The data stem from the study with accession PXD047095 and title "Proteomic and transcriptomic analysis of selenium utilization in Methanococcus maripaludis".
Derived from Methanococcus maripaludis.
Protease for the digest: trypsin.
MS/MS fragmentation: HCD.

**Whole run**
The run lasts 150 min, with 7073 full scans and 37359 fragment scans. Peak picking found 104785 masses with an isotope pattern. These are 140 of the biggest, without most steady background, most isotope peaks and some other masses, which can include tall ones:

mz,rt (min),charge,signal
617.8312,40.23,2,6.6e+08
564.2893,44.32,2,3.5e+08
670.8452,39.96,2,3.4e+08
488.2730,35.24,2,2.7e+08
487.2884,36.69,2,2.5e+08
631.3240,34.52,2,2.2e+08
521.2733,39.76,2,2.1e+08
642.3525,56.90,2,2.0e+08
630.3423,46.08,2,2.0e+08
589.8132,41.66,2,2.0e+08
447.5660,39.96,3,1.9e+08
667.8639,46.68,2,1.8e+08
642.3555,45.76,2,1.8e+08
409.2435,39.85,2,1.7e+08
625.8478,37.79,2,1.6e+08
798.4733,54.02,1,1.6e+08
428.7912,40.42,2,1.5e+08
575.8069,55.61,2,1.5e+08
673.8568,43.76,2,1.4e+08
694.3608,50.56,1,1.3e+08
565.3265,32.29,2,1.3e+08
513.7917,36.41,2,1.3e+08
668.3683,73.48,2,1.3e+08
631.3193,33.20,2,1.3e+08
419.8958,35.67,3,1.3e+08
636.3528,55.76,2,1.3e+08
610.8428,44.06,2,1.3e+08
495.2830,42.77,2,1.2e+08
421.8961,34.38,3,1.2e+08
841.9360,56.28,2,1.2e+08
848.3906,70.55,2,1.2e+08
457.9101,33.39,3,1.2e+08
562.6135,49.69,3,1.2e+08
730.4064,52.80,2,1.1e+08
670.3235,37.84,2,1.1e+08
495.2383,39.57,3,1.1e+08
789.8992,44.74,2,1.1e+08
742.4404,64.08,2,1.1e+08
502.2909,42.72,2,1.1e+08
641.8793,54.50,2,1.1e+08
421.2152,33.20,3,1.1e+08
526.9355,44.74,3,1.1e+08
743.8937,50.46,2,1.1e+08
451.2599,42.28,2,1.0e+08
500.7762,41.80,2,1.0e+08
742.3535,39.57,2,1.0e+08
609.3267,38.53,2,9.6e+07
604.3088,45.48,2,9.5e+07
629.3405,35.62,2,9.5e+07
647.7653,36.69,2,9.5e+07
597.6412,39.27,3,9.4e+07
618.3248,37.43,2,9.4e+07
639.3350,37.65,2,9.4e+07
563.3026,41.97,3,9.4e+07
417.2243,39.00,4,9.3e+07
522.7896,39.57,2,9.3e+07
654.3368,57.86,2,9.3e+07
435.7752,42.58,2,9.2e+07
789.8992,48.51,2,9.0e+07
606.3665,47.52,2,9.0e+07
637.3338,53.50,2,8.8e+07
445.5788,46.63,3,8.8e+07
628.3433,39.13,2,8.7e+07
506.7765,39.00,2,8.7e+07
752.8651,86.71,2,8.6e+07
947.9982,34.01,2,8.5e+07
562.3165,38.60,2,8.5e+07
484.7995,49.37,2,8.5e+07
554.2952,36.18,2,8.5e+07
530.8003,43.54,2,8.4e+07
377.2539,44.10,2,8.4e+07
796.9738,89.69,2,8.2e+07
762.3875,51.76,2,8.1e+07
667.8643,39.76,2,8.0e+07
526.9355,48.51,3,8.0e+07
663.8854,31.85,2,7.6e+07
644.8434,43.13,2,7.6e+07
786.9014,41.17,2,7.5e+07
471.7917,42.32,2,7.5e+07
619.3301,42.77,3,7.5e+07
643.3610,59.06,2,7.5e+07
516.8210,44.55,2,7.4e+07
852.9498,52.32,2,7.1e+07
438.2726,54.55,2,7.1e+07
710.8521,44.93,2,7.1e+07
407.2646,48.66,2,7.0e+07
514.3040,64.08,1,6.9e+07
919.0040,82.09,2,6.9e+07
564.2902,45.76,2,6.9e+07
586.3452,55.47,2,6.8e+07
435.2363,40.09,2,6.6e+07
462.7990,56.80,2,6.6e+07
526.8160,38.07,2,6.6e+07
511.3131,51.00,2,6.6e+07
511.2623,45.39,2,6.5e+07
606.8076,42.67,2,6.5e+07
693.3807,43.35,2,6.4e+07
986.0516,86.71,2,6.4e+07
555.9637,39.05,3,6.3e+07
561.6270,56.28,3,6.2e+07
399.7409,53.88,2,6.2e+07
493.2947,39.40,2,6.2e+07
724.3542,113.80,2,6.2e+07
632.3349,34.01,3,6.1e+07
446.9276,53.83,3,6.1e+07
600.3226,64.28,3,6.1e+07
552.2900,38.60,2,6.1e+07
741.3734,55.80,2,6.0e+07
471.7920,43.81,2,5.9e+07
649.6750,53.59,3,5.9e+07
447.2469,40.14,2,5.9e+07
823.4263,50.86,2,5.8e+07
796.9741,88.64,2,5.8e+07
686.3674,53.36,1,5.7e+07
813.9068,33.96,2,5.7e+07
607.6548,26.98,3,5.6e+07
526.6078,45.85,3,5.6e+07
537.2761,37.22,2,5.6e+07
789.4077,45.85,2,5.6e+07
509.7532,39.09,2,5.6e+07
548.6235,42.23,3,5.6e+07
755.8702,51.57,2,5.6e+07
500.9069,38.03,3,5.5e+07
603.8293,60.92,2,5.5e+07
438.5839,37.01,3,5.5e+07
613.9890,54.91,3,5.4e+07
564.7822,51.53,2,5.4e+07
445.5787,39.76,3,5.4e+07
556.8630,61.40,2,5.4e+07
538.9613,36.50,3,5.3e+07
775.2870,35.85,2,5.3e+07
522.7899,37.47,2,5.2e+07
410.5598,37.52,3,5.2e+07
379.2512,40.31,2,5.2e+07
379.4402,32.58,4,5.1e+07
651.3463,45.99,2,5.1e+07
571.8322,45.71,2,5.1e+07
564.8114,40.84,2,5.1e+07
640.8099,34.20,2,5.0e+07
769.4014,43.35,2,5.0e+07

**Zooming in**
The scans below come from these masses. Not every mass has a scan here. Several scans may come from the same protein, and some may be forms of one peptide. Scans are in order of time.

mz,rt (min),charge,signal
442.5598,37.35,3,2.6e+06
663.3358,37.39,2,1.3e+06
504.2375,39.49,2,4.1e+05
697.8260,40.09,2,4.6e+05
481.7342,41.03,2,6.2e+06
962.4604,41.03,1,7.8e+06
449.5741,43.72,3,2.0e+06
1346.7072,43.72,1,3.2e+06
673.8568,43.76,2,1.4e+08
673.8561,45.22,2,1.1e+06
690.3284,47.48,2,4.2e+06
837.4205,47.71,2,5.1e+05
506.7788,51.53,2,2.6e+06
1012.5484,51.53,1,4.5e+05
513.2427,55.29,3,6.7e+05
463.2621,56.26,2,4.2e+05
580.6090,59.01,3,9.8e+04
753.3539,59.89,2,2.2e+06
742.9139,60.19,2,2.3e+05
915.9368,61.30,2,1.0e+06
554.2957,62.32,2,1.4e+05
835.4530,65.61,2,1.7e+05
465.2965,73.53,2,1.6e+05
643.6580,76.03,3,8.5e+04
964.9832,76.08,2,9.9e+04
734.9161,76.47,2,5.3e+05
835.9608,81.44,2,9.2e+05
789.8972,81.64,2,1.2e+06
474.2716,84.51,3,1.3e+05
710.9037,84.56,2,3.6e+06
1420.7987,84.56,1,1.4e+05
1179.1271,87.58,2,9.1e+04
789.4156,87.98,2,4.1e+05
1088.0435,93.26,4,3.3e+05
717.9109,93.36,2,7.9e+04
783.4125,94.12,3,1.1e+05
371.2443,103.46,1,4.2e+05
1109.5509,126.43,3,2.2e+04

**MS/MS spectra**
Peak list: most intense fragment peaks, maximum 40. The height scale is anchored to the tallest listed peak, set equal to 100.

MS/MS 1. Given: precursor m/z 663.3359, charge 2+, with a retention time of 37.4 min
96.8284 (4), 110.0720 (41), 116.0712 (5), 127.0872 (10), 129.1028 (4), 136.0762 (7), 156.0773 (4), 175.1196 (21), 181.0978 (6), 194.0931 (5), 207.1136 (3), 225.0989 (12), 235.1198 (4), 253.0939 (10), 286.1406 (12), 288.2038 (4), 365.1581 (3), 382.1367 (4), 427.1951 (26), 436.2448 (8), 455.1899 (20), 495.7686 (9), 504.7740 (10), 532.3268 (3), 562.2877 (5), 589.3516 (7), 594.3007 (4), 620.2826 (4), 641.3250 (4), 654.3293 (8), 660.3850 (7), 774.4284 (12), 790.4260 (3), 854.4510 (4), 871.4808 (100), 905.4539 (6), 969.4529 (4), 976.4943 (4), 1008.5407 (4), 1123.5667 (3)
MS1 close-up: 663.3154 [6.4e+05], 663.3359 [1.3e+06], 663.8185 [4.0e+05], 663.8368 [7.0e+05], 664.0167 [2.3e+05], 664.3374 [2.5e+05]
Peptide call: TTDHPNAGPFIR
Assignment confidence: 99%
Ions assigned: 110.0720: immonium H; 175.1196: y1+; 225.0989: int(DH-CO); 235.1198: int(HP); 253.0939: int(DH); 288.2038: y2+; 427.1951: a4+; 436.2448: y8++; 455.1899: b4+; 504.7740: y9++; 532.3268: y4+; 562.2877: y10++; 589.3516: y5+; 654.3293: precursor-H2O++; 660.3850: y6+; 774.4284: y7+; 854.4510: y8-NH3+; 871.4808: y8+; 1008.5407: y9+; 1123.5667: y10+

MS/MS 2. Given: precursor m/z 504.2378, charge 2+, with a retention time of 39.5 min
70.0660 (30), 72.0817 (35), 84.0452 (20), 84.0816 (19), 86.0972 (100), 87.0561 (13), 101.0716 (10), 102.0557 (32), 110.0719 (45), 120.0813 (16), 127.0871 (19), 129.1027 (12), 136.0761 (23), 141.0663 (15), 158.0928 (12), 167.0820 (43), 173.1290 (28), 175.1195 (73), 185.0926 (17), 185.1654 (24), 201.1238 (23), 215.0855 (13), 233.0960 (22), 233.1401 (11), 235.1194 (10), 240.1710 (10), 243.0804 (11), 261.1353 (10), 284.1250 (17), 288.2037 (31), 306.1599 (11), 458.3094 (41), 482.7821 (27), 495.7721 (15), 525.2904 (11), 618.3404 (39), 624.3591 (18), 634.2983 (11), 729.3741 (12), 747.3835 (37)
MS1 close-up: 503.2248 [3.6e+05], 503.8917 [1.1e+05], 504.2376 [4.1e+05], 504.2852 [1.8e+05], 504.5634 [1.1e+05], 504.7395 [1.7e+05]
Peptide call: EMEC(cam)GILR
Assignment confidence: 99%
Ions assigned: 84.0452: immonium E-H2O; 86.0972: immonium L/I; 102.0557: a1+; 158.0928: y1-NH3+; 175.1195: y1+; 233.0960: a2+; 243.0804: b2-H2O+; 288.2037: y2+; 458.3094: y4+; 618.3404: y5+; 729.3741: y6-H2O+; 747.3835: y6+

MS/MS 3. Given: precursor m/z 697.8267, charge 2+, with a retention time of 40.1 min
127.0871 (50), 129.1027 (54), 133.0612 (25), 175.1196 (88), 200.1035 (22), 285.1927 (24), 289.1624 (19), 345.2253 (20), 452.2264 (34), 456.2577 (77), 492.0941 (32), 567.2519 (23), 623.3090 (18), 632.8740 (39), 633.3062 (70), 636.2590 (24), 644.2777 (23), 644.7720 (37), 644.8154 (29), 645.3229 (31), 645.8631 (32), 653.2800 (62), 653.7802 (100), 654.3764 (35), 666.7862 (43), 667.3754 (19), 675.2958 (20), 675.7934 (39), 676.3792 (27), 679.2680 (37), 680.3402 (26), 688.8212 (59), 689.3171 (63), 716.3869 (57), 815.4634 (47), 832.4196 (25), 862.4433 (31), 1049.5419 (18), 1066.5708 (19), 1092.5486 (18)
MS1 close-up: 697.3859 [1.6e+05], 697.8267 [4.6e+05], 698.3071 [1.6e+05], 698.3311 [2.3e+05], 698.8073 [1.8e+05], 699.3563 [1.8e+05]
Peptide call: EYRDDWIQNR
Assignment confidence: 90%
Ions assigned: 175.1196: y1+; 289.1624: y2+; 633.3062: y9++; 679.2680: b5+; 688.8212: precursor-H2O++; 689.3171: precursor-NH3++; 716.3869: y5+

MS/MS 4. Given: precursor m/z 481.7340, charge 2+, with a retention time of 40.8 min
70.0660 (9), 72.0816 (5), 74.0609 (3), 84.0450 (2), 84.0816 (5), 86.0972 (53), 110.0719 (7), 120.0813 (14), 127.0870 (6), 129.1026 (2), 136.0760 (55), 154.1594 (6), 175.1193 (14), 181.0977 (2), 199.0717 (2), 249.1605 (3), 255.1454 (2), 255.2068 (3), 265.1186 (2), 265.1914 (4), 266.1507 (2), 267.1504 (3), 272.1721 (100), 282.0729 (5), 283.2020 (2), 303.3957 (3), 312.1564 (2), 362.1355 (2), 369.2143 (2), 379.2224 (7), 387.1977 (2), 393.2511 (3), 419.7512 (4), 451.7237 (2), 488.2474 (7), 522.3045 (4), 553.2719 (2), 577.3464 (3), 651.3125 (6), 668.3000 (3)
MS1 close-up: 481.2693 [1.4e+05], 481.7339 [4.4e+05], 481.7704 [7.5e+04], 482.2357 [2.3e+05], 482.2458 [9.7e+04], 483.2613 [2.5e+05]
Peptide call: (pyro)-QSLYTDPR
Assignment confidence: 99%
Ions assigned: 70.0660: immonium P; 74.0609: immonium T; 84.0450: a1+; 86.0972: immonium L/I; 136.0760: immonium Y; 175.1193: y1+; 199.0717: b2+; 255.1454: y2-NH3+; 265.1186: int(YT); 272.1721: y2+; 312.1564: b3+; 387.1977: y3+; 488.2474: y4+; 651.3125: y5+

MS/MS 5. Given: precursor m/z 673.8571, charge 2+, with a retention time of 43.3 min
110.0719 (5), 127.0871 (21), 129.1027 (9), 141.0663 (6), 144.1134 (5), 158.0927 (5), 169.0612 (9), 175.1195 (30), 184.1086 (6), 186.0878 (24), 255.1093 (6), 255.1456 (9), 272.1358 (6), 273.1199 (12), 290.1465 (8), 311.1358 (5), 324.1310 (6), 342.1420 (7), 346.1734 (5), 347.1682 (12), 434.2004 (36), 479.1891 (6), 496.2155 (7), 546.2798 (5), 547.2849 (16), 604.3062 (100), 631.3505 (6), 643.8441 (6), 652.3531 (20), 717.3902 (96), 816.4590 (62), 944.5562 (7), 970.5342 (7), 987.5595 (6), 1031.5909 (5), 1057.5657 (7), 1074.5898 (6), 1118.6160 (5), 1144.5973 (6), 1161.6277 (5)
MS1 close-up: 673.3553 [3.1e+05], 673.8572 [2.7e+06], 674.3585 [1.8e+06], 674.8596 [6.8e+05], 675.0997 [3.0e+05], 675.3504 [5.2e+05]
Peptide call: ANSSK(carb)VLGLSGDR
Assignment confidence: 90%
Ions assigned: 158.0927: a2+; 169.0612: b2-NH3+; 175.1195: y1+; 186.0878: b2+; 255.1093: b3-H2O+; 272.1358: y2-H2O+; 273.1199: b3+; 290.1465: y2+; 342.1420: b4-H2O+; 346.1734: int(SSK(carb)); 347.1682: y3+; 434.2004: y4+; 547.2849: y5+; 604.3062: y6+; 717.3902: y7+; 816.4590: y8+; 970.5342: y9-NH3+; 987.5595: y9+; 1057.5657: b11+; 1074.5898: y10+; 1144.5973: y11-NH3+; 1161.6277: y11+

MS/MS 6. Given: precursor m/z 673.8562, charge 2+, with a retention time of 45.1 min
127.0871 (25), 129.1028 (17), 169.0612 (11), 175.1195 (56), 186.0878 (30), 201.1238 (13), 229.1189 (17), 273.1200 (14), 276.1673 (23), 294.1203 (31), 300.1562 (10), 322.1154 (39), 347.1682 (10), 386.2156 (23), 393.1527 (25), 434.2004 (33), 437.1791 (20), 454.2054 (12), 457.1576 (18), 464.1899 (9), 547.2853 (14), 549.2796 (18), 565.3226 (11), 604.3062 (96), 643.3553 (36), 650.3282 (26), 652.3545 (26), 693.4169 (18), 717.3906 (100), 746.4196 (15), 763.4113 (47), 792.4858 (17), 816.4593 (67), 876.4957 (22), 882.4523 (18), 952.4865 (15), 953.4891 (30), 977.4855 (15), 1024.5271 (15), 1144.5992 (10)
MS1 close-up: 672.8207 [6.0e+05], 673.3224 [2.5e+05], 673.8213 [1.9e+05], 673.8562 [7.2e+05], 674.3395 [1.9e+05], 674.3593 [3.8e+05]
Same precursor as scan 5, but 2 min later. Shared peaks include scan 5's b3+, y1+, y3+, y4+, y5+, y6+, y7+ and y8+.
Peptide call: ANSSK(carb)VLGLSGDR
Assignment confidence: 90%
Ions assigned: 169.0612: b2-NH3+; 175.1195: y1+; 186.0878: b2+; 201.1238: int(LS); 273.1200: b3+; 347.1682: y3+; 434.2004: y4+; 547.2853: y5+; 604.3062: y6+; 717.3906: y7+; 816.4593: y8+; 1144.5992: y11-NH3+

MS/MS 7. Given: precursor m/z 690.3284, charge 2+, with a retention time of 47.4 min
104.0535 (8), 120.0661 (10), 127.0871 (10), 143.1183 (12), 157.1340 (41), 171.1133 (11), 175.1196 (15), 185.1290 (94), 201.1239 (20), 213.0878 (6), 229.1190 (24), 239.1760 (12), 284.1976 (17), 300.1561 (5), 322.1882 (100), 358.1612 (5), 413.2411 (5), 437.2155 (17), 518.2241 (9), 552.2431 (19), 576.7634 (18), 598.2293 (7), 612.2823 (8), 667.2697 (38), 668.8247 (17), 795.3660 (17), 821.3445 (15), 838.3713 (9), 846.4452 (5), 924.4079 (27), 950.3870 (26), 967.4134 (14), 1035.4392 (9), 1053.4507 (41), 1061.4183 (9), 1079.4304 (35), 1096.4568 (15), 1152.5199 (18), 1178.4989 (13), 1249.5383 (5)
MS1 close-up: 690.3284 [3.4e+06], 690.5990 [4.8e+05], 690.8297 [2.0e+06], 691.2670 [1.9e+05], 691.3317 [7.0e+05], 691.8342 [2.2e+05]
Peptide call: LAVEEK(carb)DDDFR
Assignment confidence: 85%
Runners-up: something else (15%)
Ions assigned: 143.1183: int(AV-CO); 157.1340: a2+; 171.1133: int(AV); 175.1196: y1+; 185.1290: b2+; 201.1239: int(VE-CO); 229.1190: int(VE); 284.1976: b3+; 300.1561: int(AVE); 322.1882: y2+; 358.1612: int(VEE); 413.2411: b4+; 437.2155: y3+; 552.2431: y4+; 667.2697: y5+; 821.3445: y6-NH3+; 838.3713: y6+; 950.3870: y7-NH3+; 967.4134: y7+; 1079.4304: y8-NH3+; 1096.4568: y8+; 1178.4989: y9-NH3+; 1249.5383: y10-NH3+

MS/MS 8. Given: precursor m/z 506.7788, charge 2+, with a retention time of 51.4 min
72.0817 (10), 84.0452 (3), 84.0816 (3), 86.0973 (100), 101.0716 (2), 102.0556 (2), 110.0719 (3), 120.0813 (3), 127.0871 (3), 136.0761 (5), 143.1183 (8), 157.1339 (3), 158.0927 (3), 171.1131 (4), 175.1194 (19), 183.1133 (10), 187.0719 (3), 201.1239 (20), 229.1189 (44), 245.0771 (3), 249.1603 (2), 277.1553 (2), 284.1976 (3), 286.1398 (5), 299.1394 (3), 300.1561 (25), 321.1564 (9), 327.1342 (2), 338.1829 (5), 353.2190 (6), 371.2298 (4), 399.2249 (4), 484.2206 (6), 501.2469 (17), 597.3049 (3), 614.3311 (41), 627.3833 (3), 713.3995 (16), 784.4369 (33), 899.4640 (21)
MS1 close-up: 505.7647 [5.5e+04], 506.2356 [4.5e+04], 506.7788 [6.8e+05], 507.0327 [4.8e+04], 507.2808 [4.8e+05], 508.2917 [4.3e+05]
Peptide call: IDAVIYYR
Assignment confidence: 99%
Ions assigned: 72.0817: immonium V; 86.0973: immonium L/I; 136.0761: immonium Y; 143.1183: int(AV-CO); 158.0927: y1-NH3+; 171.1131: int(AV); 175.1194: y1+; 187.0719: int(DA); 201.1239: a2+; 229.1189: b2+; 249.1603: int(IY-CO); 277.1553: int(IY); 284.1976: int(AVI); 286.1398: int(DAV); 299.1394: int(YY-CO); 300.1561: b3+; 321.1564: y2-NH3+; 327.1342: int(YY); 338.1829: y2+; 371.2298: a4+; 399.2249: b4+; 484.2206: y3-NH3+; 501.2469: y3+; 597.3049: y4-NH3+; 614.3311: y4+; 713.3995: y5+; 784.4369: y6+; 899.4640: y7+

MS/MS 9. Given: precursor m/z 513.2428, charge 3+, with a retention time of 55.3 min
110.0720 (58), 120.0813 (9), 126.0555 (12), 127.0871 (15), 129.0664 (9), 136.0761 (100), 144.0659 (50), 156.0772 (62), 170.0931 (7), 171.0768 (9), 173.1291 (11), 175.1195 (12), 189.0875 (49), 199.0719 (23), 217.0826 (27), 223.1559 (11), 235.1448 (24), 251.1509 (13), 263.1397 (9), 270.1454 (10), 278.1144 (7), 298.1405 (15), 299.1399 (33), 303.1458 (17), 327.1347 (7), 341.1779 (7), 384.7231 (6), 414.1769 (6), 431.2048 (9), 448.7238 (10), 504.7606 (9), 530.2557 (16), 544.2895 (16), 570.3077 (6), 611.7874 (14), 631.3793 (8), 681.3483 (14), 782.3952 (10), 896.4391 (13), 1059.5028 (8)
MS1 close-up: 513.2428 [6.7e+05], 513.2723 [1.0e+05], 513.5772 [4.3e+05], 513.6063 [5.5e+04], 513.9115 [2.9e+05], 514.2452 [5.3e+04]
Peptide call: DTVYYNTHLQFH
Assignment confidence: 50%
Runners-up: DTVYYNTHIQFH (50%)
The I/L forms fit the peaks equally well.
Ions assigned for the leading candidate: 110.0720: immonium H; 120.0813: immonium F; 136.0761: immonium Y; 156.0772: y1+; 189.0875: a2+; 199.0719: b2-H2O+; 217.0826: b2+; 223.1559: int(HL-CO); 235.1448: int(VY-CO); 251.1509: int(HL); 263.1397: int(VY); 278.1144: int(YN); 298.1405: b3-H2O+; 299.1399: int(YY-CO); 303.1458: y2+; 327.1347: int(YY); 341.1779: y5++; 414.1769: y3-NH3+; 431.2048: y3+; 448.7238: y7++; 530.2557: y8++; 544.2895: y4+; 611.7874: y9++; 681.3483: y5+; 782.3952: y6+; 896.4391: y7+; 1059.5028: y8+

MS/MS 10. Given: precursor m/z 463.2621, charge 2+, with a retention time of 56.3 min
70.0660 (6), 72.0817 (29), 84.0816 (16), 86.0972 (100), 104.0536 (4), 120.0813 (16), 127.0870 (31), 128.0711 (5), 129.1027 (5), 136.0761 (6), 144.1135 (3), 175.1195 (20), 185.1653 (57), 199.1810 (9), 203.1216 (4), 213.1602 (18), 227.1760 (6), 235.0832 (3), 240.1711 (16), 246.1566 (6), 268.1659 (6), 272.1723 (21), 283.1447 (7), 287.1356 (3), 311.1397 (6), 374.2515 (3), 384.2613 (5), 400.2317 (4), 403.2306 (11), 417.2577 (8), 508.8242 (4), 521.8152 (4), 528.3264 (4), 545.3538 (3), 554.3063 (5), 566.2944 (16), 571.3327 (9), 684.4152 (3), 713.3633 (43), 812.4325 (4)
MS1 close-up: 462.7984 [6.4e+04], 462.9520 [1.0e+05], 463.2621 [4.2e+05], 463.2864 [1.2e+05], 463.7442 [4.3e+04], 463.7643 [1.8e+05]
Peptide call: LVFYVER
Assignment confidence: 99%
Ions assigned: 72.0817: immonium V; 86.0972: immonium L/I; 120.0813: immonium F; 136.0761: immonium Y; 175.1195: y1+; 185.1653: a2+; 213.1602: b2+; 283.1447: int(FY-CO); 287.1356: y2-NH3+; 311.1397: int(FY); 403.2306: y3+; 566.2944: y4+; 713.3633: y5+; 812.4325: y6+

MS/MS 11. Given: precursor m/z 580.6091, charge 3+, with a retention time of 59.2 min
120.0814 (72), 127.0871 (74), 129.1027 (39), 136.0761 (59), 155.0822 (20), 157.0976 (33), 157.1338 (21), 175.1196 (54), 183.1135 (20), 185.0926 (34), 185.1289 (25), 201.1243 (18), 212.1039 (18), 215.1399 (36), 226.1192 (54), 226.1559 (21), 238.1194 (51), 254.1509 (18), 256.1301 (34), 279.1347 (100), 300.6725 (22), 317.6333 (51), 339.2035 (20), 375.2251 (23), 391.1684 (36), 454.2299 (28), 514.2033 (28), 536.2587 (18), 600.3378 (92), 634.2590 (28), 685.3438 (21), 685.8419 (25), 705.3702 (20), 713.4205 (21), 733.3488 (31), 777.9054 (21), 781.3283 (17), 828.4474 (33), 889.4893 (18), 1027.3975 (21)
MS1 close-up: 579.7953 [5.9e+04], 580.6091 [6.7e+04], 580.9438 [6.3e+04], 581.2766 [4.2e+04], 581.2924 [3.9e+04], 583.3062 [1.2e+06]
Peptide call: HTHEEFMDLPQIDK
Assignment confidence: 90%
Ions assigned: 120.0814: immonium F; 129.1027: y1-H2O+; 300.6725: y5++; 317.6333: b5++; 339.2035: int(LPQ); 375.2251: y3+; 391.1684: b6++; 454.2299: int(DLPQ); 514.2033: b8++; 600.3378: y5+; 634.2590: b5+; 713.4205: y6+; 781.3283: b6+; 828.4474: y7+; 1027.3975: b8+

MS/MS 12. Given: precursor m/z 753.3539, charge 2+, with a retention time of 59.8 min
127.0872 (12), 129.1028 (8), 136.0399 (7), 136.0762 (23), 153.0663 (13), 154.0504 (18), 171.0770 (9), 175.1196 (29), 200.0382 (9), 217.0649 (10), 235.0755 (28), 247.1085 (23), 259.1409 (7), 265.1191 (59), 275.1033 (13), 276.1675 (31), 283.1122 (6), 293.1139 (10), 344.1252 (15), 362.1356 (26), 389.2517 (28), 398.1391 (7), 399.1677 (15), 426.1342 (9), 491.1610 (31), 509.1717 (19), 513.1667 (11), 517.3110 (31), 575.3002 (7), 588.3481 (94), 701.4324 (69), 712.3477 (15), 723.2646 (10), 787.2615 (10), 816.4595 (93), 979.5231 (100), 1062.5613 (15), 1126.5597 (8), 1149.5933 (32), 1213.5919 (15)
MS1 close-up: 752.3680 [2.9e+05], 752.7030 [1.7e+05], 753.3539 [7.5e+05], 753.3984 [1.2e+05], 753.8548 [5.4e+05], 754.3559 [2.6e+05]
Peptide call: EYSM(ox)YDIAQITR
Assignment confidence: 99%
Ions assigned: 136.0762: immonium Y; 175.1196: y1+; 217.0649: int(SM(ox)-H2O); 235.0755: int(SM(ox)); 259.1409: y2-NH3+; 265.1191: a2+; 275.1033: b2-H2O+; 276.1675: y2+; 293.1139: b2+; 362.1356: b3-H2O+; 389.2517: y3+; 398.1391: int(YSM(ox)); 426.1342: int(M(ox)YD); 509.1717: b4-H2O+; 513.1667: int(SM(ox)YD); 517.3110: y4+; 588.3481: y5+; 701.4324: y6+; 787.2615: b6-H2O+; 816.4595: y7+; 979.5231: y8+; 1062.5613: y9-CH4SO+; 1126.5597: y9+; 1149.5933: y10-CH4SO+; 1213.5919: y10+

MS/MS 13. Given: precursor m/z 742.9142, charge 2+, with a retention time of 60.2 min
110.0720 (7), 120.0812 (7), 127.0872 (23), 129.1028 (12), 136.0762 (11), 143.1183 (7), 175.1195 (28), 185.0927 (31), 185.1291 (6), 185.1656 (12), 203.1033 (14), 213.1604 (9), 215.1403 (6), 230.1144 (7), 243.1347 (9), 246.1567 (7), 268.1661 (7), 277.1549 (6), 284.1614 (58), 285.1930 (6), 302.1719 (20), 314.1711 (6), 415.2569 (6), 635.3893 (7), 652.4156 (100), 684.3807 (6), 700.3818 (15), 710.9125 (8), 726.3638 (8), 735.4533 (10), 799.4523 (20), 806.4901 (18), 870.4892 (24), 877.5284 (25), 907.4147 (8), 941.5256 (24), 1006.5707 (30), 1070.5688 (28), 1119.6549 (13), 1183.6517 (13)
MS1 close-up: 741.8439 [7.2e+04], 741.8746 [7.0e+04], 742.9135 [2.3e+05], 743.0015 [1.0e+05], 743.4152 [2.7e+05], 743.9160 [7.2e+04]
Peptide call: TTVIEAAM(ox)PPLVAR
Assignment confidence: 99%
Ions assigned: 175.1195: y1+; 185.0927: b2-H2O+; 185.1656: int(VI-CO); 203.1033: b2+; 213.1604: int(VI); 215.1403: int(IE-CO); 243.1347: int(IE); 246.1567: y2+; 284.1614: b3-H2O+; 302.1719: b3+; 314.1711: int(IEA); 415.2569: b4+; 635.3893: y6-NH3+; 652.4156: y6+; 710.9125: precursor-CH4SO++; 735.4533: y7-CH4SO+; 799.4523: y7+; 806.4901: y8-CH4SO+; 870.4892: y8+; 877.5284: y9-CH4SO+; 941.5256: y9+; 1006.5707: y10-CH4SO+; 1070.5688: y10+; 1119.6549: y11-CH4SO+; 1183.6517: y11+

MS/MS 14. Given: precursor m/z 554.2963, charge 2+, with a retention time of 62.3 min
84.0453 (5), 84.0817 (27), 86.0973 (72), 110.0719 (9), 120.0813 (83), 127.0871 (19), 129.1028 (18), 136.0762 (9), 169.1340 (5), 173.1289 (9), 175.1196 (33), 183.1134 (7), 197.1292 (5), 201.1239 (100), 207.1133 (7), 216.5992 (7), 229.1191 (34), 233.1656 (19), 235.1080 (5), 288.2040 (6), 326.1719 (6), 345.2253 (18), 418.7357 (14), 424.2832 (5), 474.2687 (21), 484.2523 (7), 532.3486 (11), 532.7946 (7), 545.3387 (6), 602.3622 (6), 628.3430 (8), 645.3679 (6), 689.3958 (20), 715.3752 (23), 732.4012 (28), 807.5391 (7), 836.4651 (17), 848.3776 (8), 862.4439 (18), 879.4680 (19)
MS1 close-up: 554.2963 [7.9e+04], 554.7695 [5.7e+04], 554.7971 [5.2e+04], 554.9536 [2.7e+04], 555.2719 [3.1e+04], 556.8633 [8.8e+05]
Peptide call: DLFSK(carb)EGLR
Assignment confidence: 90%
Ions assigned: 84.0453: immonium E-H2O; 86.0973: immonium L/I; 120.0813: immonium F; 175.1196: y1+; 201.1239: a2+; 207.1133: int(FS-CO); 229.1191: b2+; 235.1080: int(FS); 288.2040: y2+; 345.2253: y3+; 474.2687: y4+; 628.3430: y5-NH3+; 645.3679: y5+; 715.3752: y6-NH3+; 732.4012: y6+; 862.4439: y7-NH3+; 879.4680: y7+

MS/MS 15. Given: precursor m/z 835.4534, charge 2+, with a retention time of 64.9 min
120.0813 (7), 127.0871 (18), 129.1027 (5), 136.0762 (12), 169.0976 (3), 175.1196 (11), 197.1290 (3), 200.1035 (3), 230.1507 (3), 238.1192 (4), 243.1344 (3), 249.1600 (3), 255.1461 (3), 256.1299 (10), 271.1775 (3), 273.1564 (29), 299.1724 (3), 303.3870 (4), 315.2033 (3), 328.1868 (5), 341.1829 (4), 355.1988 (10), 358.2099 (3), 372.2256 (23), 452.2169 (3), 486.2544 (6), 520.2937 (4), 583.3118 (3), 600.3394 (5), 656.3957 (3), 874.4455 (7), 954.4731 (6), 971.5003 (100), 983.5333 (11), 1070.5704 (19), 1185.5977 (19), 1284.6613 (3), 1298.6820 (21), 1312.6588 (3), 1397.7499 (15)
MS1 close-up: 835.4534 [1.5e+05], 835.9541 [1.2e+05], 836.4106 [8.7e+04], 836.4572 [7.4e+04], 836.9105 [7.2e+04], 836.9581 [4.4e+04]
Peptide call: TK(carb)VIDVPPQEMITR
Assignment confidence: 90%
Ions assigned: 175.1196: y1+; 197.1290: int(VP); 255.1461: b2-H2O+; 256.1299: b2-NH3+; 271.1775: int(K(carb)V); 273.1564: b2+; 328.1868: int(VID); 355.1988: b3-NH3+; 372.2256: b3+; 452.2169: int(PPQE); 486.2544: y8++; 520.2937: y4+; 583.3118: b5-NH3+; 600.3394: b5+; 874.4455: y7+; 954.4731: y8-NH3+; 971.5003: y8+; 1070.5704: y9+; 1185.5977: y10+; 1298.6820: y11+; 1397.7499: y12+

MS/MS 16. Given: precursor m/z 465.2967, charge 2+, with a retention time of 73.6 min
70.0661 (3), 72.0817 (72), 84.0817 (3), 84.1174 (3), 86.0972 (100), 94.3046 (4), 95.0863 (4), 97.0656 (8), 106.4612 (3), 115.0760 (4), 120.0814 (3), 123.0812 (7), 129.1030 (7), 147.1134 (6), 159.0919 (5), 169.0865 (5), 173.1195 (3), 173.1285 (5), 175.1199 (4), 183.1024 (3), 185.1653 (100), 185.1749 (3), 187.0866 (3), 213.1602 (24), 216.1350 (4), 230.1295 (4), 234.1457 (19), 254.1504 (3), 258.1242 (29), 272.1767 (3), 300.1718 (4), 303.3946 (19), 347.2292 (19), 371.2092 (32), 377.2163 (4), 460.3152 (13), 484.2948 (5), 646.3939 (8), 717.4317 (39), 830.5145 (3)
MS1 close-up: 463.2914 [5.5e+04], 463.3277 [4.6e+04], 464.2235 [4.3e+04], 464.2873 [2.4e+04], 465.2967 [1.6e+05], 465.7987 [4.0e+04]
Peptide call: VIAWLLSK
Assignment confidence: 99%
Ions assigned: 72.0817: immonium V; 84.0817: immonium K-NH3; 86.0972: immonium L/I; 129.1030: y1-H2O+; 147.1134: y1+; 159.0919: immonium W; 185.1653: a2+; 213.1602: b2+; 216.1350: y2-H2O+; 230.1295: int(AW-CO); 234.1457: y2+; 258.1242: int(AW); 272.1767: int(WL-CO); 300.1718: int(WL); 347.2292: y3+; 371.2092: int(IAW); 460.3152: y4+; 484.2948: int(IAWL); 646.3939: y5+; 717.4317: y6+; 830.5145: y7+

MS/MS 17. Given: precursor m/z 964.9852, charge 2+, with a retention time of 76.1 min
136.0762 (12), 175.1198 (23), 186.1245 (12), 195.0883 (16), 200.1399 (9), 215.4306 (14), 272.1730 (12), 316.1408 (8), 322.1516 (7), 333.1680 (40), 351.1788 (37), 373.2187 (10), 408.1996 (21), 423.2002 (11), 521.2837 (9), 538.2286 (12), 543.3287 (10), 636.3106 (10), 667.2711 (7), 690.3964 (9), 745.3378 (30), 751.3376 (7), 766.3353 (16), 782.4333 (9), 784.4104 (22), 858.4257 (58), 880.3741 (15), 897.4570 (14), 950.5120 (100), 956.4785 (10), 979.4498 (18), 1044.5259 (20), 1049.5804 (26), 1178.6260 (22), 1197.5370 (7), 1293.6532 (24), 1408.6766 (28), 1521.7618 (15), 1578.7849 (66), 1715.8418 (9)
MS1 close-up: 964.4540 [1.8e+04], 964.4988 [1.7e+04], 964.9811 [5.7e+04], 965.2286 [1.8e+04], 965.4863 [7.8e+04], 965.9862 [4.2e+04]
Peptide call: NVHGLDDEVPYFGITPR
Assignment confidence: 99%
Ions assigned: 136.0762: immonium Y; 175.1198: y1+; 186.1245: a2+; 195.0883: int(HG); 272.1730: y2+; 333.1680: b3-H2O+; 351.1788: b3+; 373.2187: y3+; 408.1996: b4+; 423.2002: int(HGLD); 521.2837: b5+; 543.3287: y5+; 636.3106: b6+; 690.3964: y6+; 751.3376: b7+; 858.4257: y15++; 880.3741: b8+; 950.5120: y8+; 979.4498: b9+; 1049.5804: y9+; 1178.6260: y10+; 1293.6532: y11+; 1408.6766: y12+; 1521.7618: y13+; 1578.7849: y14+; 1715.8418: y15+

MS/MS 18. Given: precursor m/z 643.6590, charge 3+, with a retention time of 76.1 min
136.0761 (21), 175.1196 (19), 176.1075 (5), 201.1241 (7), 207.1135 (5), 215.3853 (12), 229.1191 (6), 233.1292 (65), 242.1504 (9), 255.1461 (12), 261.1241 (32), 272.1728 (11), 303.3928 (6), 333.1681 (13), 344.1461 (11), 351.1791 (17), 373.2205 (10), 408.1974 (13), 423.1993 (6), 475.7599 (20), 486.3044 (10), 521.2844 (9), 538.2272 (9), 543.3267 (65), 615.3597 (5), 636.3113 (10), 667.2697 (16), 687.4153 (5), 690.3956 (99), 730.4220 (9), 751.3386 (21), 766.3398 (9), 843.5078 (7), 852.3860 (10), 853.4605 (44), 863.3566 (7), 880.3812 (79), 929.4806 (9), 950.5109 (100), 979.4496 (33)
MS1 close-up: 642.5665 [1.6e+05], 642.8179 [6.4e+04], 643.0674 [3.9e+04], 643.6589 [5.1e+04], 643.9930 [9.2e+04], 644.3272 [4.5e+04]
Same neutral mass as scan 17, in a different charge state and at about the same time. Shared peaks include scan 17's b8+, b9+, y1+, y2+, y3+, y5+, y6+ and y8+.
Peptide call: NVHGLDDEVPYFGITPR
Assignment confidence: 99%
Ions assigned: 136.0761: immonium Y; 175.1196: y1+; 201.1241: int(LD-CO); 229.1191: int(LD); 233.1292: int(PY-CO); 255.1461: y2-NH3+; 261.1241: int(PY); 272.1728: y2+; 333.1681: b3-H2O+; 344.1461: int(LDD); 351.1791: b3+; 373.2205: y3+; 408.1974: b4+; 423.1993: int(HGLD); 475.7599: y8++; 486.3044: y4+; 521.2844: b5+; 543.3267: y5+; 636.3113: b6+; 690.3956: y6+; 751.3386: b7+; 852.3860: a8+; 853.4605: y7+; 863.3566: b8-NH3+; 880.3812: b8+; 950.5109: y8+; 979.4496: b9+

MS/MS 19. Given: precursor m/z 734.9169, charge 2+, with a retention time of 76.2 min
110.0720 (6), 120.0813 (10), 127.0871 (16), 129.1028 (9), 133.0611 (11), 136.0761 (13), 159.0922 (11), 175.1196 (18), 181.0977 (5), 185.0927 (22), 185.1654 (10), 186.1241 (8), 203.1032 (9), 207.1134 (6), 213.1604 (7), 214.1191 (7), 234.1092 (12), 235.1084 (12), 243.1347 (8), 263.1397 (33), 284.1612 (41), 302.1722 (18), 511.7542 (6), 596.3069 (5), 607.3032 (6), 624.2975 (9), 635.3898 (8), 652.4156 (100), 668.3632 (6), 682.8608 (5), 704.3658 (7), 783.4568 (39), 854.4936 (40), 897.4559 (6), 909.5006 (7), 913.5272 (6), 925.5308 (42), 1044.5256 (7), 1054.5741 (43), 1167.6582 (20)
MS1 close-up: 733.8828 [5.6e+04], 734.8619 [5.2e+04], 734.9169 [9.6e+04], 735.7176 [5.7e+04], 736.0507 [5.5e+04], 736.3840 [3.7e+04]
Compared with scan 13, this peptide measures about 15.99 Da lighter. Recurring here: scan 13's b2+, b3+, y1+ and y6+. Moved by the same mass: scan 13's y7+ to 783.4568, y8+ to 854.4936, y9+ to 925.5308, y10+ to 1054.5741, y11+ to 1167.6582.
Peptide call: TTVIEAAMPPLVAR
Assignment confidence: 99%
Ions assigned: 175.1196: y1+; 185.0927: b2-H2O+; 185.1654: int(VI-CO); 203.1032: b2+; 213.1604: int(VI); 243.1347: int(IE); 284.1612: b3-H2O+; 302.1722: b3+; 635.3898: y6-NH3+; 652.4156: y6+; 668.3632: b7-H2O+; 783.4568: y7+; 854.4936: y8+; 925.5308: y9+; 1054.5741: y10+; 1167.6582: y11+

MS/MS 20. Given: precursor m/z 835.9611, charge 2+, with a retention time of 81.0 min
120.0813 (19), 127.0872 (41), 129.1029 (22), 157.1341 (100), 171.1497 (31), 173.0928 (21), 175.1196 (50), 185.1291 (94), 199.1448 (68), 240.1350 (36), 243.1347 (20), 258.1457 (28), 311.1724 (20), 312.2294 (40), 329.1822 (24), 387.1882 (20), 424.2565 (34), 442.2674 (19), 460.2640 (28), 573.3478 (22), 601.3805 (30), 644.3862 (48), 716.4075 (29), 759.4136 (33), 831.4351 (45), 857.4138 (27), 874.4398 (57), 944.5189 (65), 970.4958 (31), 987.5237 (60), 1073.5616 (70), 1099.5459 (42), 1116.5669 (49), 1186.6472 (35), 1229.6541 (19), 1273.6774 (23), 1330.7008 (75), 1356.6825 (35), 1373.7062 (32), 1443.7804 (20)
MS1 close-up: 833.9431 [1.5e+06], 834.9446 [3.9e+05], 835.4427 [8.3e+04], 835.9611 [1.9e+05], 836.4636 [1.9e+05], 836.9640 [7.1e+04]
Peptide call: AIIGSLELDDALNK(carb)R
Assignment confidence: 90%
Ions assigned: 157.1341: a2+; 175.1196: y1+; 185.1291: b2+; 240.1350: int(IGS-H2O); 243.1347: int(LE); 258.1457: int(IGS); 387.1882: int(GSLE); 424.2565: b5-H2O+; 442.2674: b5+; 460.2640: y3+; 573.3478: y4+; 644.3862: y5+; 759.4136: y6+; 857.4138: y7-NH3+; 874.4398: y7+; 970.4958: y8-NH3+; 987.5237: y8+; 1099.5459: y9-NH3+; 1116.5669: y9+; 1229.6541: y10+; 1356.6825: y12-NH3+; 1373.7062: y12+

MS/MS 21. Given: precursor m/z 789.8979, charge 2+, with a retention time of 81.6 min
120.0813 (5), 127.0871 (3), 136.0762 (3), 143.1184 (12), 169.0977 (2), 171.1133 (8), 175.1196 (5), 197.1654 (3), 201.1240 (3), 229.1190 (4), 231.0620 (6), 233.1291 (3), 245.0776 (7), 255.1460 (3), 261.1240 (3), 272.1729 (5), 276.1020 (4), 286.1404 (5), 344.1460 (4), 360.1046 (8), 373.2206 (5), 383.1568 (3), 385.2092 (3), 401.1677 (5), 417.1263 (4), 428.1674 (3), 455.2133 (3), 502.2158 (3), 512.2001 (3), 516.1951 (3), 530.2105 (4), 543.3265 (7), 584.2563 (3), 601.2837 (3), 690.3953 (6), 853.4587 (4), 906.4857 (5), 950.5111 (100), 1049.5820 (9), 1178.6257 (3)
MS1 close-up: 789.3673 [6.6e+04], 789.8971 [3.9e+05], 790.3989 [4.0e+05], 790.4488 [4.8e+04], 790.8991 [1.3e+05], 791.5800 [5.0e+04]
Compared with scan 18, this peptide measures about 350.17 Da lighter. Shared peaks include scan 18's y1+, y2+, y3+, y5+, y6+, y7+ and y8+. Moved by the same mass: scan 18's b5+ to 171.1133 (b2+ here), b6+ to 286.1404 (b3+ here), b7+ to 401.1677 (b4+ here), b8+ to 530.2105 (b5+ here).
Peptide call: GLDDEVPYFGITPR
Assignment confidence: 99%
Ions assigned: 120.0813: immonium F; 136.0762: immonium Y; 143.1184: a2+; 171.1133: b2+; 175.1196: y1+; 201.1240: int(LD-CO); 229.1190: int(LD); 231.0620: int(DD); 233.1291: int(PY-CO); 245.0776: int(DE); 255.1460: y2-NH3+; 261.1240: int(PY); 272.1729: y2+; 286.1404: b3+; 344.1460: int(LDD); 360.1046: int(DDE); 373.2206: y3+; 383.1568: b4-H2O+; 401.1677: b4+; 502.2158: a5+; 512.2001: b5-H2O+; 530.2105: b5+; 543.3265: y5+; 690.3953: y6+; 853.4587: y7+; 950.5111: y8+; 1049.5820: y9+; 1178.6257: y10+

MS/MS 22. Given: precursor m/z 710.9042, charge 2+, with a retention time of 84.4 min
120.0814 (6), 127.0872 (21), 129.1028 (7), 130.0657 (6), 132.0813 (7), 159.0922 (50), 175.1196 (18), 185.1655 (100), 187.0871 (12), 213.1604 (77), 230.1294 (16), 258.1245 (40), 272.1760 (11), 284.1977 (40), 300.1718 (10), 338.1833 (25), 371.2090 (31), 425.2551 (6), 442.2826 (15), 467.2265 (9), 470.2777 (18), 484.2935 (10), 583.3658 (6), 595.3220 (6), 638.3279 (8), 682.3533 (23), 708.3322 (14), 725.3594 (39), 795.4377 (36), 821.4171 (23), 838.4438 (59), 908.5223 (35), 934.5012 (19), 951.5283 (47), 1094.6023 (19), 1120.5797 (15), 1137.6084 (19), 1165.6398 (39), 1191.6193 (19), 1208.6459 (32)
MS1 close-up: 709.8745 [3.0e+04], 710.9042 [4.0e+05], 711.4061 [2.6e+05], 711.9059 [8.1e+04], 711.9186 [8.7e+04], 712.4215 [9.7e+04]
Relative to scan 16, this peptide measures about 491.21 Da heavier. Shared peaks include that scan's b2+. Shifted by that mass: scan 16's y1+ to 638.3279 (y4+ here), y2+ to 725.3594 (y5+ here), y3+ to 838.4438 (y6+ here), y4+ to 951.5283 (y7+ here), y5+ to 1137.6084 (y8+ here).
Peptide call: VIAWLLSK(carb)EYR
Assignment confidence: 90%
Ions assigned: 159.0922: immonium W; 175.1196: y1+; 185.1655: a2+; 213.1604: b2+; 230.1294: int(AW-CO); 258.1245: int(AW); 272.1760: int(WL-CO); 284.1977: b3+; 300.1718: int(WL); 338.1833: y2+; 371.2090: int(IAW); 442.2826: a4+; 467.2265: y3+; 470.2777: b4+; 484.2935: int(IAWL); 583.3658: b5+; 638.3279: y4+; 708.3322: y5-NH3+; 725.3594: y5+; 821.4171: y6-NH3+; 838.4438: y6+; 934.5012: y7-NH3+; 951.5283: y7+; 1120.5797: y8-NH3+; 1137.6084: y8+; 1191.6193: y9-NH3+; 1208.6459: y9+

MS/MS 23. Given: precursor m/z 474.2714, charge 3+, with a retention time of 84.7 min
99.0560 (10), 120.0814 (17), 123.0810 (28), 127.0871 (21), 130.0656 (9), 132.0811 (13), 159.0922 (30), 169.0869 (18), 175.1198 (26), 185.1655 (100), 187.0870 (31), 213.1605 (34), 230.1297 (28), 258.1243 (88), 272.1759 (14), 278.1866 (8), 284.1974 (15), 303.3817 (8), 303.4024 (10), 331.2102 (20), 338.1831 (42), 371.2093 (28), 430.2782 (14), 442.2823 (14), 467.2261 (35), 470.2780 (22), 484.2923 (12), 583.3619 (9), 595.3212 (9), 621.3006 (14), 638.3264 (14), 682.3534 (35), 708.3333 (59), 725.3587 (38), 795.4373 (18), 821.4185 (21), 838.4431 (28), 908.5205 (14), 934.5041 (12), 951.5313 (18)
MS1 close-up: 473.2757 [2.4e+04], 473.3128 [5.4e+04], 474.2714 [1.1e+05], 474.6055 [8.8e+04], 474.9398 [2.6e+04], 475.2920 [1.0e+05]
The same neutral mass as scan 22, at another charge and at about the same time. Recurring here: that scan's b5+, y1+, y2+, y3+, y4+, y5+, y6+ and y7+.
Peptide call: VIAWLLSK(carb)EYR
Assignment confidence: 90%
Ions assigned: 159.0922: immonium W; 175.1198: y1+; 185.1655: a2+; 213.1605: b2+; 230.1297: int(AW-CO); 258.1243: int(AW); 284.1974: b3+; 338.1831: y2+; 371.2093: int(IAW); 442.2823: a4+; 467.2261: y3+; 470.2780: b4+; 484.2923: int(IAWL); 583.3619: b5+; 621.3006: y4-NH3+; 638.3264: y4+; 708.3333: y5-NH3+; 725.3587: y5+; 821.4185: y6-NH3+; 838.4431: y6+; 934.5041: y7-NH3+; 951.5313: y7+

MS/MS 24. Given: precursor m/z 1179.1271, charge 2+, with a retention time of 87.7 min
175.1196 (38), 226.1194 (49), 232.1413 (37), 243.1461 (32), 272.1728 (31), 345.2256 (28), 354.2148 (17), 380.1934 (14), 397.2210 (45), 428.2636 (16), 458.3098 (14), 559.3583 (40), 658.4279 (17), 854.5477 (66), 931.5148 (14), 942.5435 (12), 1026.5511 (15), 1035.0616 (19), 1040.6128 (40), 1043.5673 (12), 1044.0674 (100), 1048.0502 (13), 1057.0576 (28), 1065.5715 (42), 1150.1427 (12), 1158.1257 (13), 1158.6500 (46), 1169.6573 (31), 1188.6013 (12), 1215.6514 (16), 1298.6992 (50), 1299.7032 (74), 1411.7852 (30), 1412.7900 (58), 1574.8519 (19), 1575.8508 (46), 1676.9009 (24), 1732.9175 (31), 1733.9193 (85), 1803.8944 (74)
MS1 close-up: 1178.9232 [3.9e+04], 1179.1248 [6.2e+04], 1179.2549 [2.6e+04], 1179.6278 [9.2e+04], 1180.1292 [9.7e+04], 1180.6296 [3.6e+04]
Peptide call: DIPQK(carb)GTYIEEGEPVVTIIGR
Assignment confidence: 80%
Runners-up: (carb)-DIPQKGTYIEEGEPVVTIIGR (5%); something else (15%)
Localization is not certain.
Ions assigned for the leading candidate: 175.1196: y1+; 232.1413: y2+; 345.2256: y3+; 397.2210: int(PQK(carb)); 458.3098: y4+; 559.3583: y5+; 658.4279: y6+; 854.5477: y8+; 1040.6128: y10+; 1169.6573: y11+; 1188.6013: b10+; 1298.6992: y12+; 1299.7032: y12+ isotope; 1411.7852: y13+; 1574.8519: y14+; 1732.9175: y16+

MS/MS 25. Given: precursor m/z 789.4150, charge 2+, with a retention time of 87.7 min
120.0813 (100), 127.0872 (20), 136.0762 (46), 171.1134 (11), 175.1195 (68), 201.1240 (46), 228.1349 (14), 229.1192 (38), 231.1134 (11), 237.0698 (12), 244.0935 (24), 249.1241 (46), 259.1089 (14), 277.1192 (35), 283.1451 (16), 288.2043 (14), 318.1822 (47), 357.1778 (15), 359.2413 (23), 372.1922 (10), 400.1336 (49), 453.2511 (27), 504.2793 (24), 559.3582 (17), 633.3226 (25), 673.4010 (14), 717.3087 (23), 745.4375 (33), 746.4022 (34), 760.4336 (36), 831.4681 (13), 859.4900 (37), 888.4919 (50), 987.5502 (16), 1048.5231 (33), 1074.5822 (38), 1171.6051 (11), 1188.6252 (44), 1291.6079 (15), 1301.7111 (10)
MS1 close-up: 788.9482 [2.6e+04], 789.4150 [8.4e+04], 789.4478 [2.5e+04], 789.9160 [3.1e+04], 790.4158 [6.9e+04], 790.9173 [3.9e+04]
Peptide call: EFINSQLLETLDR
Assignment confidence: 99%
Ions assigned: 120.0813: immonium F; 175.1195: y1+; 201.1240: int(LD-CO); 228.1349: int(IN); 229.1192: int(LD); 249.1241: a2+; 259.1089: b2-H2O+; 277.1192: b2+; 372.1922: b3-H2O+; 504.2793: y4+; 633.3226: y5+; 746.4022: y6+; 859.4900: y7+; 987.5502: y8+; 1074.5822: y9+; 1171.6051: y10-NH3+; 1188.6252: y10+; 1301.7111: y11+

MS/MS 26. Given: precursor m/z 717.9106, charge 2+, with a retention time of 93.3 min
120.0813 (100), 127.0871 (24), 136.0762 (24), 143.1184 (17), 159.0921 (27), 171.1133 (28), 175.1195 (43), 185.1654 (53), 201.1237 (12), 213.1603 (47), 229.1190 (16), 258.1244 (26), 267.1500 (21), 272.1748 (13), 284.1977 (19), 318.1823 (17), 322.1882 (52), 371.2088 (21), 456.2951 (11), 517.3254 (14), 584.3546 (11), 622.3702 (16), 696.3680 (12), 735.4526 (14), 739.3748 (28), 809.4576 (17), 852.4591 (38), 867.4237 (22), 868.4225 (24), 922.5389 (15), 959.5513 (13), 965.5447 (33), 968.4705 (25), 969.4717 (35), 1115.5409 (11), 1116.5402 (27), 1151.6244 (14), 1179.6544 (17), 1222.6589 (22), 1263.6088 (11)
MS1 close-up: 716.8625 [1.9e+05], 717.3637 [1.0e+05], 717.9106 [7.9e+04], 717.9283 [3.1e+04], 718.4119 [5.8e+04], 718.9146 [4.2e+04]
Peptide call: VIAWLLSKE(cam)YR
Assignment confidence: 40%
Runners-up: VIAWLLSK(cam)EYR (35%); something else (25%)
Localization is not certain.
Ions assigned for the leading candidate: 136.0762: immonium Y; 159.0921: immonium W; 175.1195: y1+; 185.1654: a2+; 213.1603: b2+; 284.1977: b3+; 371.2088: int(IAW); 456.2951: b8++; 739.3748: y5+; 852.4591: y6+; 965.5447: y7+; 1151.6244: y8+; 1222.6589: y9+

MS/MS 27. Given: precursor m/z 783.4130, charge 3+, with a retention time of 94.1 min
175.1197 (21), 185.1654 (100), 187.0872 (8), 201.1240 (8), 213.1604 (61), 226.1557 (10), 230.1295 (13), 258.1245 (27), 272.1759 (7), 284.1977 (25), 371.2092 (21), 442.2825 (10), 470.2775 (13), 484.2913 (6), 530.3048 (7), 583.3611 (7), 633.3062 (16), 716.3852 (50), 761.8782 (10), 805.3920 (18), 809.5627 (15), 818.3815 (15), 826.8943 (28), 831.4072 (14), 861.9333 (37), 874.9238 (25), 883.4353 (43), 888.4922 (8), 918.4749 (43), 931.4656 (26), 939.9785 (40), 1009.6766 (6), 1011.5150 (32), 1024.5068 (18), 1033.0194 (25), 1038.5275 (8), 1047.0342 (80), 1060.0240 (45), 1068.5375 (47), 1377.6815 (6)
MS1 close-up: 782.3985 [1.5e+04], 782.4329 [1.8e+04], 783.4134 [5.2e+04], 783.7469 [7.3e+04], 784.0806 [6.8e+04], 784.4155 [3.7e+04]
Compared with scan 22, the neutral mass is about 927.42 Da heavier. The peaks in common include scan 22's b2+, b3+, b4+, b5+ and y1+.
Peptide call: VIAWLLSK(carb)EYRDDWIQNR
Assignment confidence: 50%
Runners-up: something else (50%)
Ions assigned: 175.1197: y1+; 185.1654: a2+; 201.1240: int(LS); 213.1604: b2+; 230.1295: int(AW-CO); 258.1245: int(AW); 284.1977: b3+; 371.2092: int(IAW); 442.2825: a4+; 470.2775: b4+; 484.2913: int(IAWL); 530.3048: y4+; 583.3611: b5+; 633.3062: y9++; 716.3852: y5+; 818.3815: y12-NH3++; 826.8943: y12++; 831.4072: y6+; 874.9238: y13-NH3++; 883.4353: y13++; 931.4656: y14-NH3++; 939.9785: y14++; 1024.5068: y15-NH3++; 1033.0194: y15++; 1060.0240: y16-NH3++; 1068.5375: y16++

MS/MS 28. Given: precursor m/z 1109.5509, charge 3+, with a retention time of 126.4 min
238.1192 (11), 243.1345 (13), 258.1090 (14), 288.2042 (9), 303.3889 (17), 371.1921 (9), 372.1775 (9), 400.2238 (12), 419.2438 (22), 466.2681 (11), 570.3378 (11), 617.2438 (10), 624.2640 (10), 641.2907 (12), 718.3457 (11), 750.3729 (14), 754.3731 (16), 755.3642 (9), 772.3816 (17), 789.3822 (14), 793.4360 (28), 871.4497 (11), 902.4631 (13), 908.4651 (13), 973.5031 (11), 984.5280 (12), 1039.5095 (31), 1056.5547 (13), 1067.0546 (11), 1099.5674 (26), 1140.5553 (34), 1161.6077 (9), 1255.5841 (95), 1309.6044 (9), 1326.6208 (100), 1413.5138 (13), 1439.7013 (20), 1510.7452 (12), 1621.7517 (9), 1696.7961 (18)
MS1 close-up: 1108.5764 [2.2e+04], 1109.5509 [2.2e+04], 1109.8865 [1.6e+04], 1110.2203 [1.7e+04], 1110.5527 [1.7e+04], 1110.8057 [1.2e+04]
Peptide call: ESGVK(carb)DIVLDPGTYIGEAIADTMDNFIMIR
Assignment confidence: 80%
Runners-up: (carb)-ESGVKDIVLDPGTYIGEAIADTMDNFIMIR (5%)
Localization is not certain.
Ions assigned for the leading candidate: 258.1090: int(GEA); 288.2042: y2+; 371.1921: int(IGEA); 419.2438: y3+; 641.2907: b6-H2O+; 750.3729: b14-H2O++; 754.3731: b7-H2O+; 755.3642: b7-NH3+; 772.3816: b7+; 793.4360: y6+; 871.4497: b8+; 908.4651: y7+; 984.5280: b9+; 1039.5095: y8+; 1099.5674: b10+; 1140.5553: y9+; 1255.5841: y10+; 1309.6044: y11-NH3+; 1326.6208: y11+; 1439.7013: y12+; 1510.7452: y13+; 1621.7517: y14-H2O+; 1696.7961: y15+

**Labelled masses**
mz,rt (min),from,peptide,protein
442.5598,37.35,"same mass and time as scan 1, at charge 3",TTDHPNAGPFIR,fhcA
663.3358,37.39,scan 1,TTDHPNAGPFIR,fhcA
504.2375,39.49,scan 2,EMEC(cam)GILR,Carbamoyl phosphate synthase-like protein (A0A2L1CAV9)
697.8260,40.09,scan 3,EYRDDWIQNR,fhcA
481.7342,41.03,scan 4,(pyro)-QSLYTDPR,cdhE
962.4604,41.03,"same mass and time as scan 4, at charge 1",(pyro)-QSLYTDPR,cdhE
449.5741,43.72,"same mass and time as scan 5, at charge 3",ANSSK(carb)VLGLSGDR,fhcA
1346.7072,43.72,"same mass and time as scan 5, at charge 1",ANSSK(carb)VLGLSGDR,fhcA
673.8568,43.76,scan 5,ANSSK(carb)VLGLSGDR,fhcA
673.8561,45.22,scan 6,ANSSK(carb)VLGLSGDR,fhcA
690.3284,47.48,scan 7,LAVEEK(carb)DDDFR,cdhE
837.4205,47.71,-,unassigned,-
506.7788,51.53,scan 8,IDAVIYYR,Regulator of protease activity HflC (Stomatin/prohibitin superfamily) (A0A7J9P457)
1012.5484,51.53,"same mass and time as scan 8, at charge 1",IDAVIYYR,Regulator of protease activity HflC (Stomatin/prohibitin superfamily) (A0A7J9P457)
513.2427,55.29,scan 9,DTVYYNTHLQFH (I or L uncertain),fhcA
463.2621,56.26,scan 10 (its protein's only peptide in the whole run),LVFYVER,rpl23 (rests on one peptide)
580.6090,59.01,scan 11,HTHEEFMDLPQIDK,fhcA
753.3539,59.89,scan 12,EYSM(ox)YDIAQITR,fhcA
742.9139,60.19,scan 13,TTVIEAAM(ox)PPLVAR,fhcA
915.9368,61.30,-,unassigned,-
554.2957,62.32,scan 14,DLFSK(carb)EGLR,fhcA
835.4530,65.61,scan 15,TK(carb)VIDVPPQEMITR,Regulator of protease activity HflC (Stomatin/prohibitin superfamily) (A0A7J9P457)
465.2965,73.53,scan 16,VIAWLLSK,fhcA
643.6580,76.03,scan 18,NVHGLDDEVPYFGITPR,fhcA
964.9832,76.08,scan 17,NVHGLDDEVPYFGITPR,fhcA
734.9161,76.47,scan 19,TTVIEAAMPPLVAR,fhcA
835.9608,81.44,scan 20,AIIGSLELDDALNK(carb)R,Regulator of protease activity HflC (Stomatin/prohibitin superfamily) (A0A7J9P457)
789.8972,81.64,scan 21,GLDDEVPYFGITPR,fhcA
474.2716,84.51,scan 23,VIAWLLSK(carb)EYR,fhcA
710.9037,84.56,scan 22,VIAWLLSK(carb)EYR,fhcA
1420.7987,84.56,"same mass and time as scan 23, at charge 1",VIAWLLSK(carb)EYR,fhcA
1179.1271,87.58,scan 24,DIPQK(carb)GTYIEEGEPVVTIIGR (site uncertain),Carbamoyl phosphate synthase-like protein (A0A2L1CAV9)
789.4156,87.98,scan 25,EFINSQLLETLDR,Regulator of protease activity HflC (Stomatin/prohibitin superfamily) (A0A7J9P457)
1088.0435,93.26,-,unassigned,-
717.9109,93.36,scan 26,VIAWLLSKE(cam)YR (only a guess),"fhcA, if the peptide is right"
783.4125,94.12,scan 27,VIAWLLSK(carb)EYRDDWIQNR (uncertain),"fhcA, if the peptide is right"
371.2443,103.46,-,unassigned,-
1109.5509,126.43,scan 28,ESGVK(carb)DIVLDPGTYIGEAIADTMDNFIMIR (site uncertain),cdhE

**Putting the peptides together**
- Scans 1, 3, 5, 6, 9, 11, 12, 13, 14, 16, 17, 18, 19, 21, 22 and 23: 12 peptides of Formylmethanofuran dehydrogenase subunit A (fhcA, A0A2L1CC65). These scans cover residues 79-87, 110-137, 193-209, 264-275, 382-393, 397-414 and 431-455 of its 567 residues. Scans 26 and 27 may belong here too.
- Scans 2 and 24: 2 peptides of Carbamoyl phosphate synthase-like protein (HNP94_001759, A0A2L1CAV9). These scans cover residues 313-333 and 340-347 of its 349 residues.
- Scans 4, 7 and 28: 3 peptides of Acetyl-CoA decarbonylase/synthase complex subunit gamma (cdhE, A0A8T4CM03). These scans cover residues 223-252, 254-264 and 322-329 of its 457 residues.
- Scans 8, 15, 20 and 25: 4 peptides of Regulator of protease activity HflC (Stomatin/prohibitin superfamily) (H0S71_01815, A0A7J9P457). These scans cover residues 63-76, 83-90 and 118-145 of its 268 residues.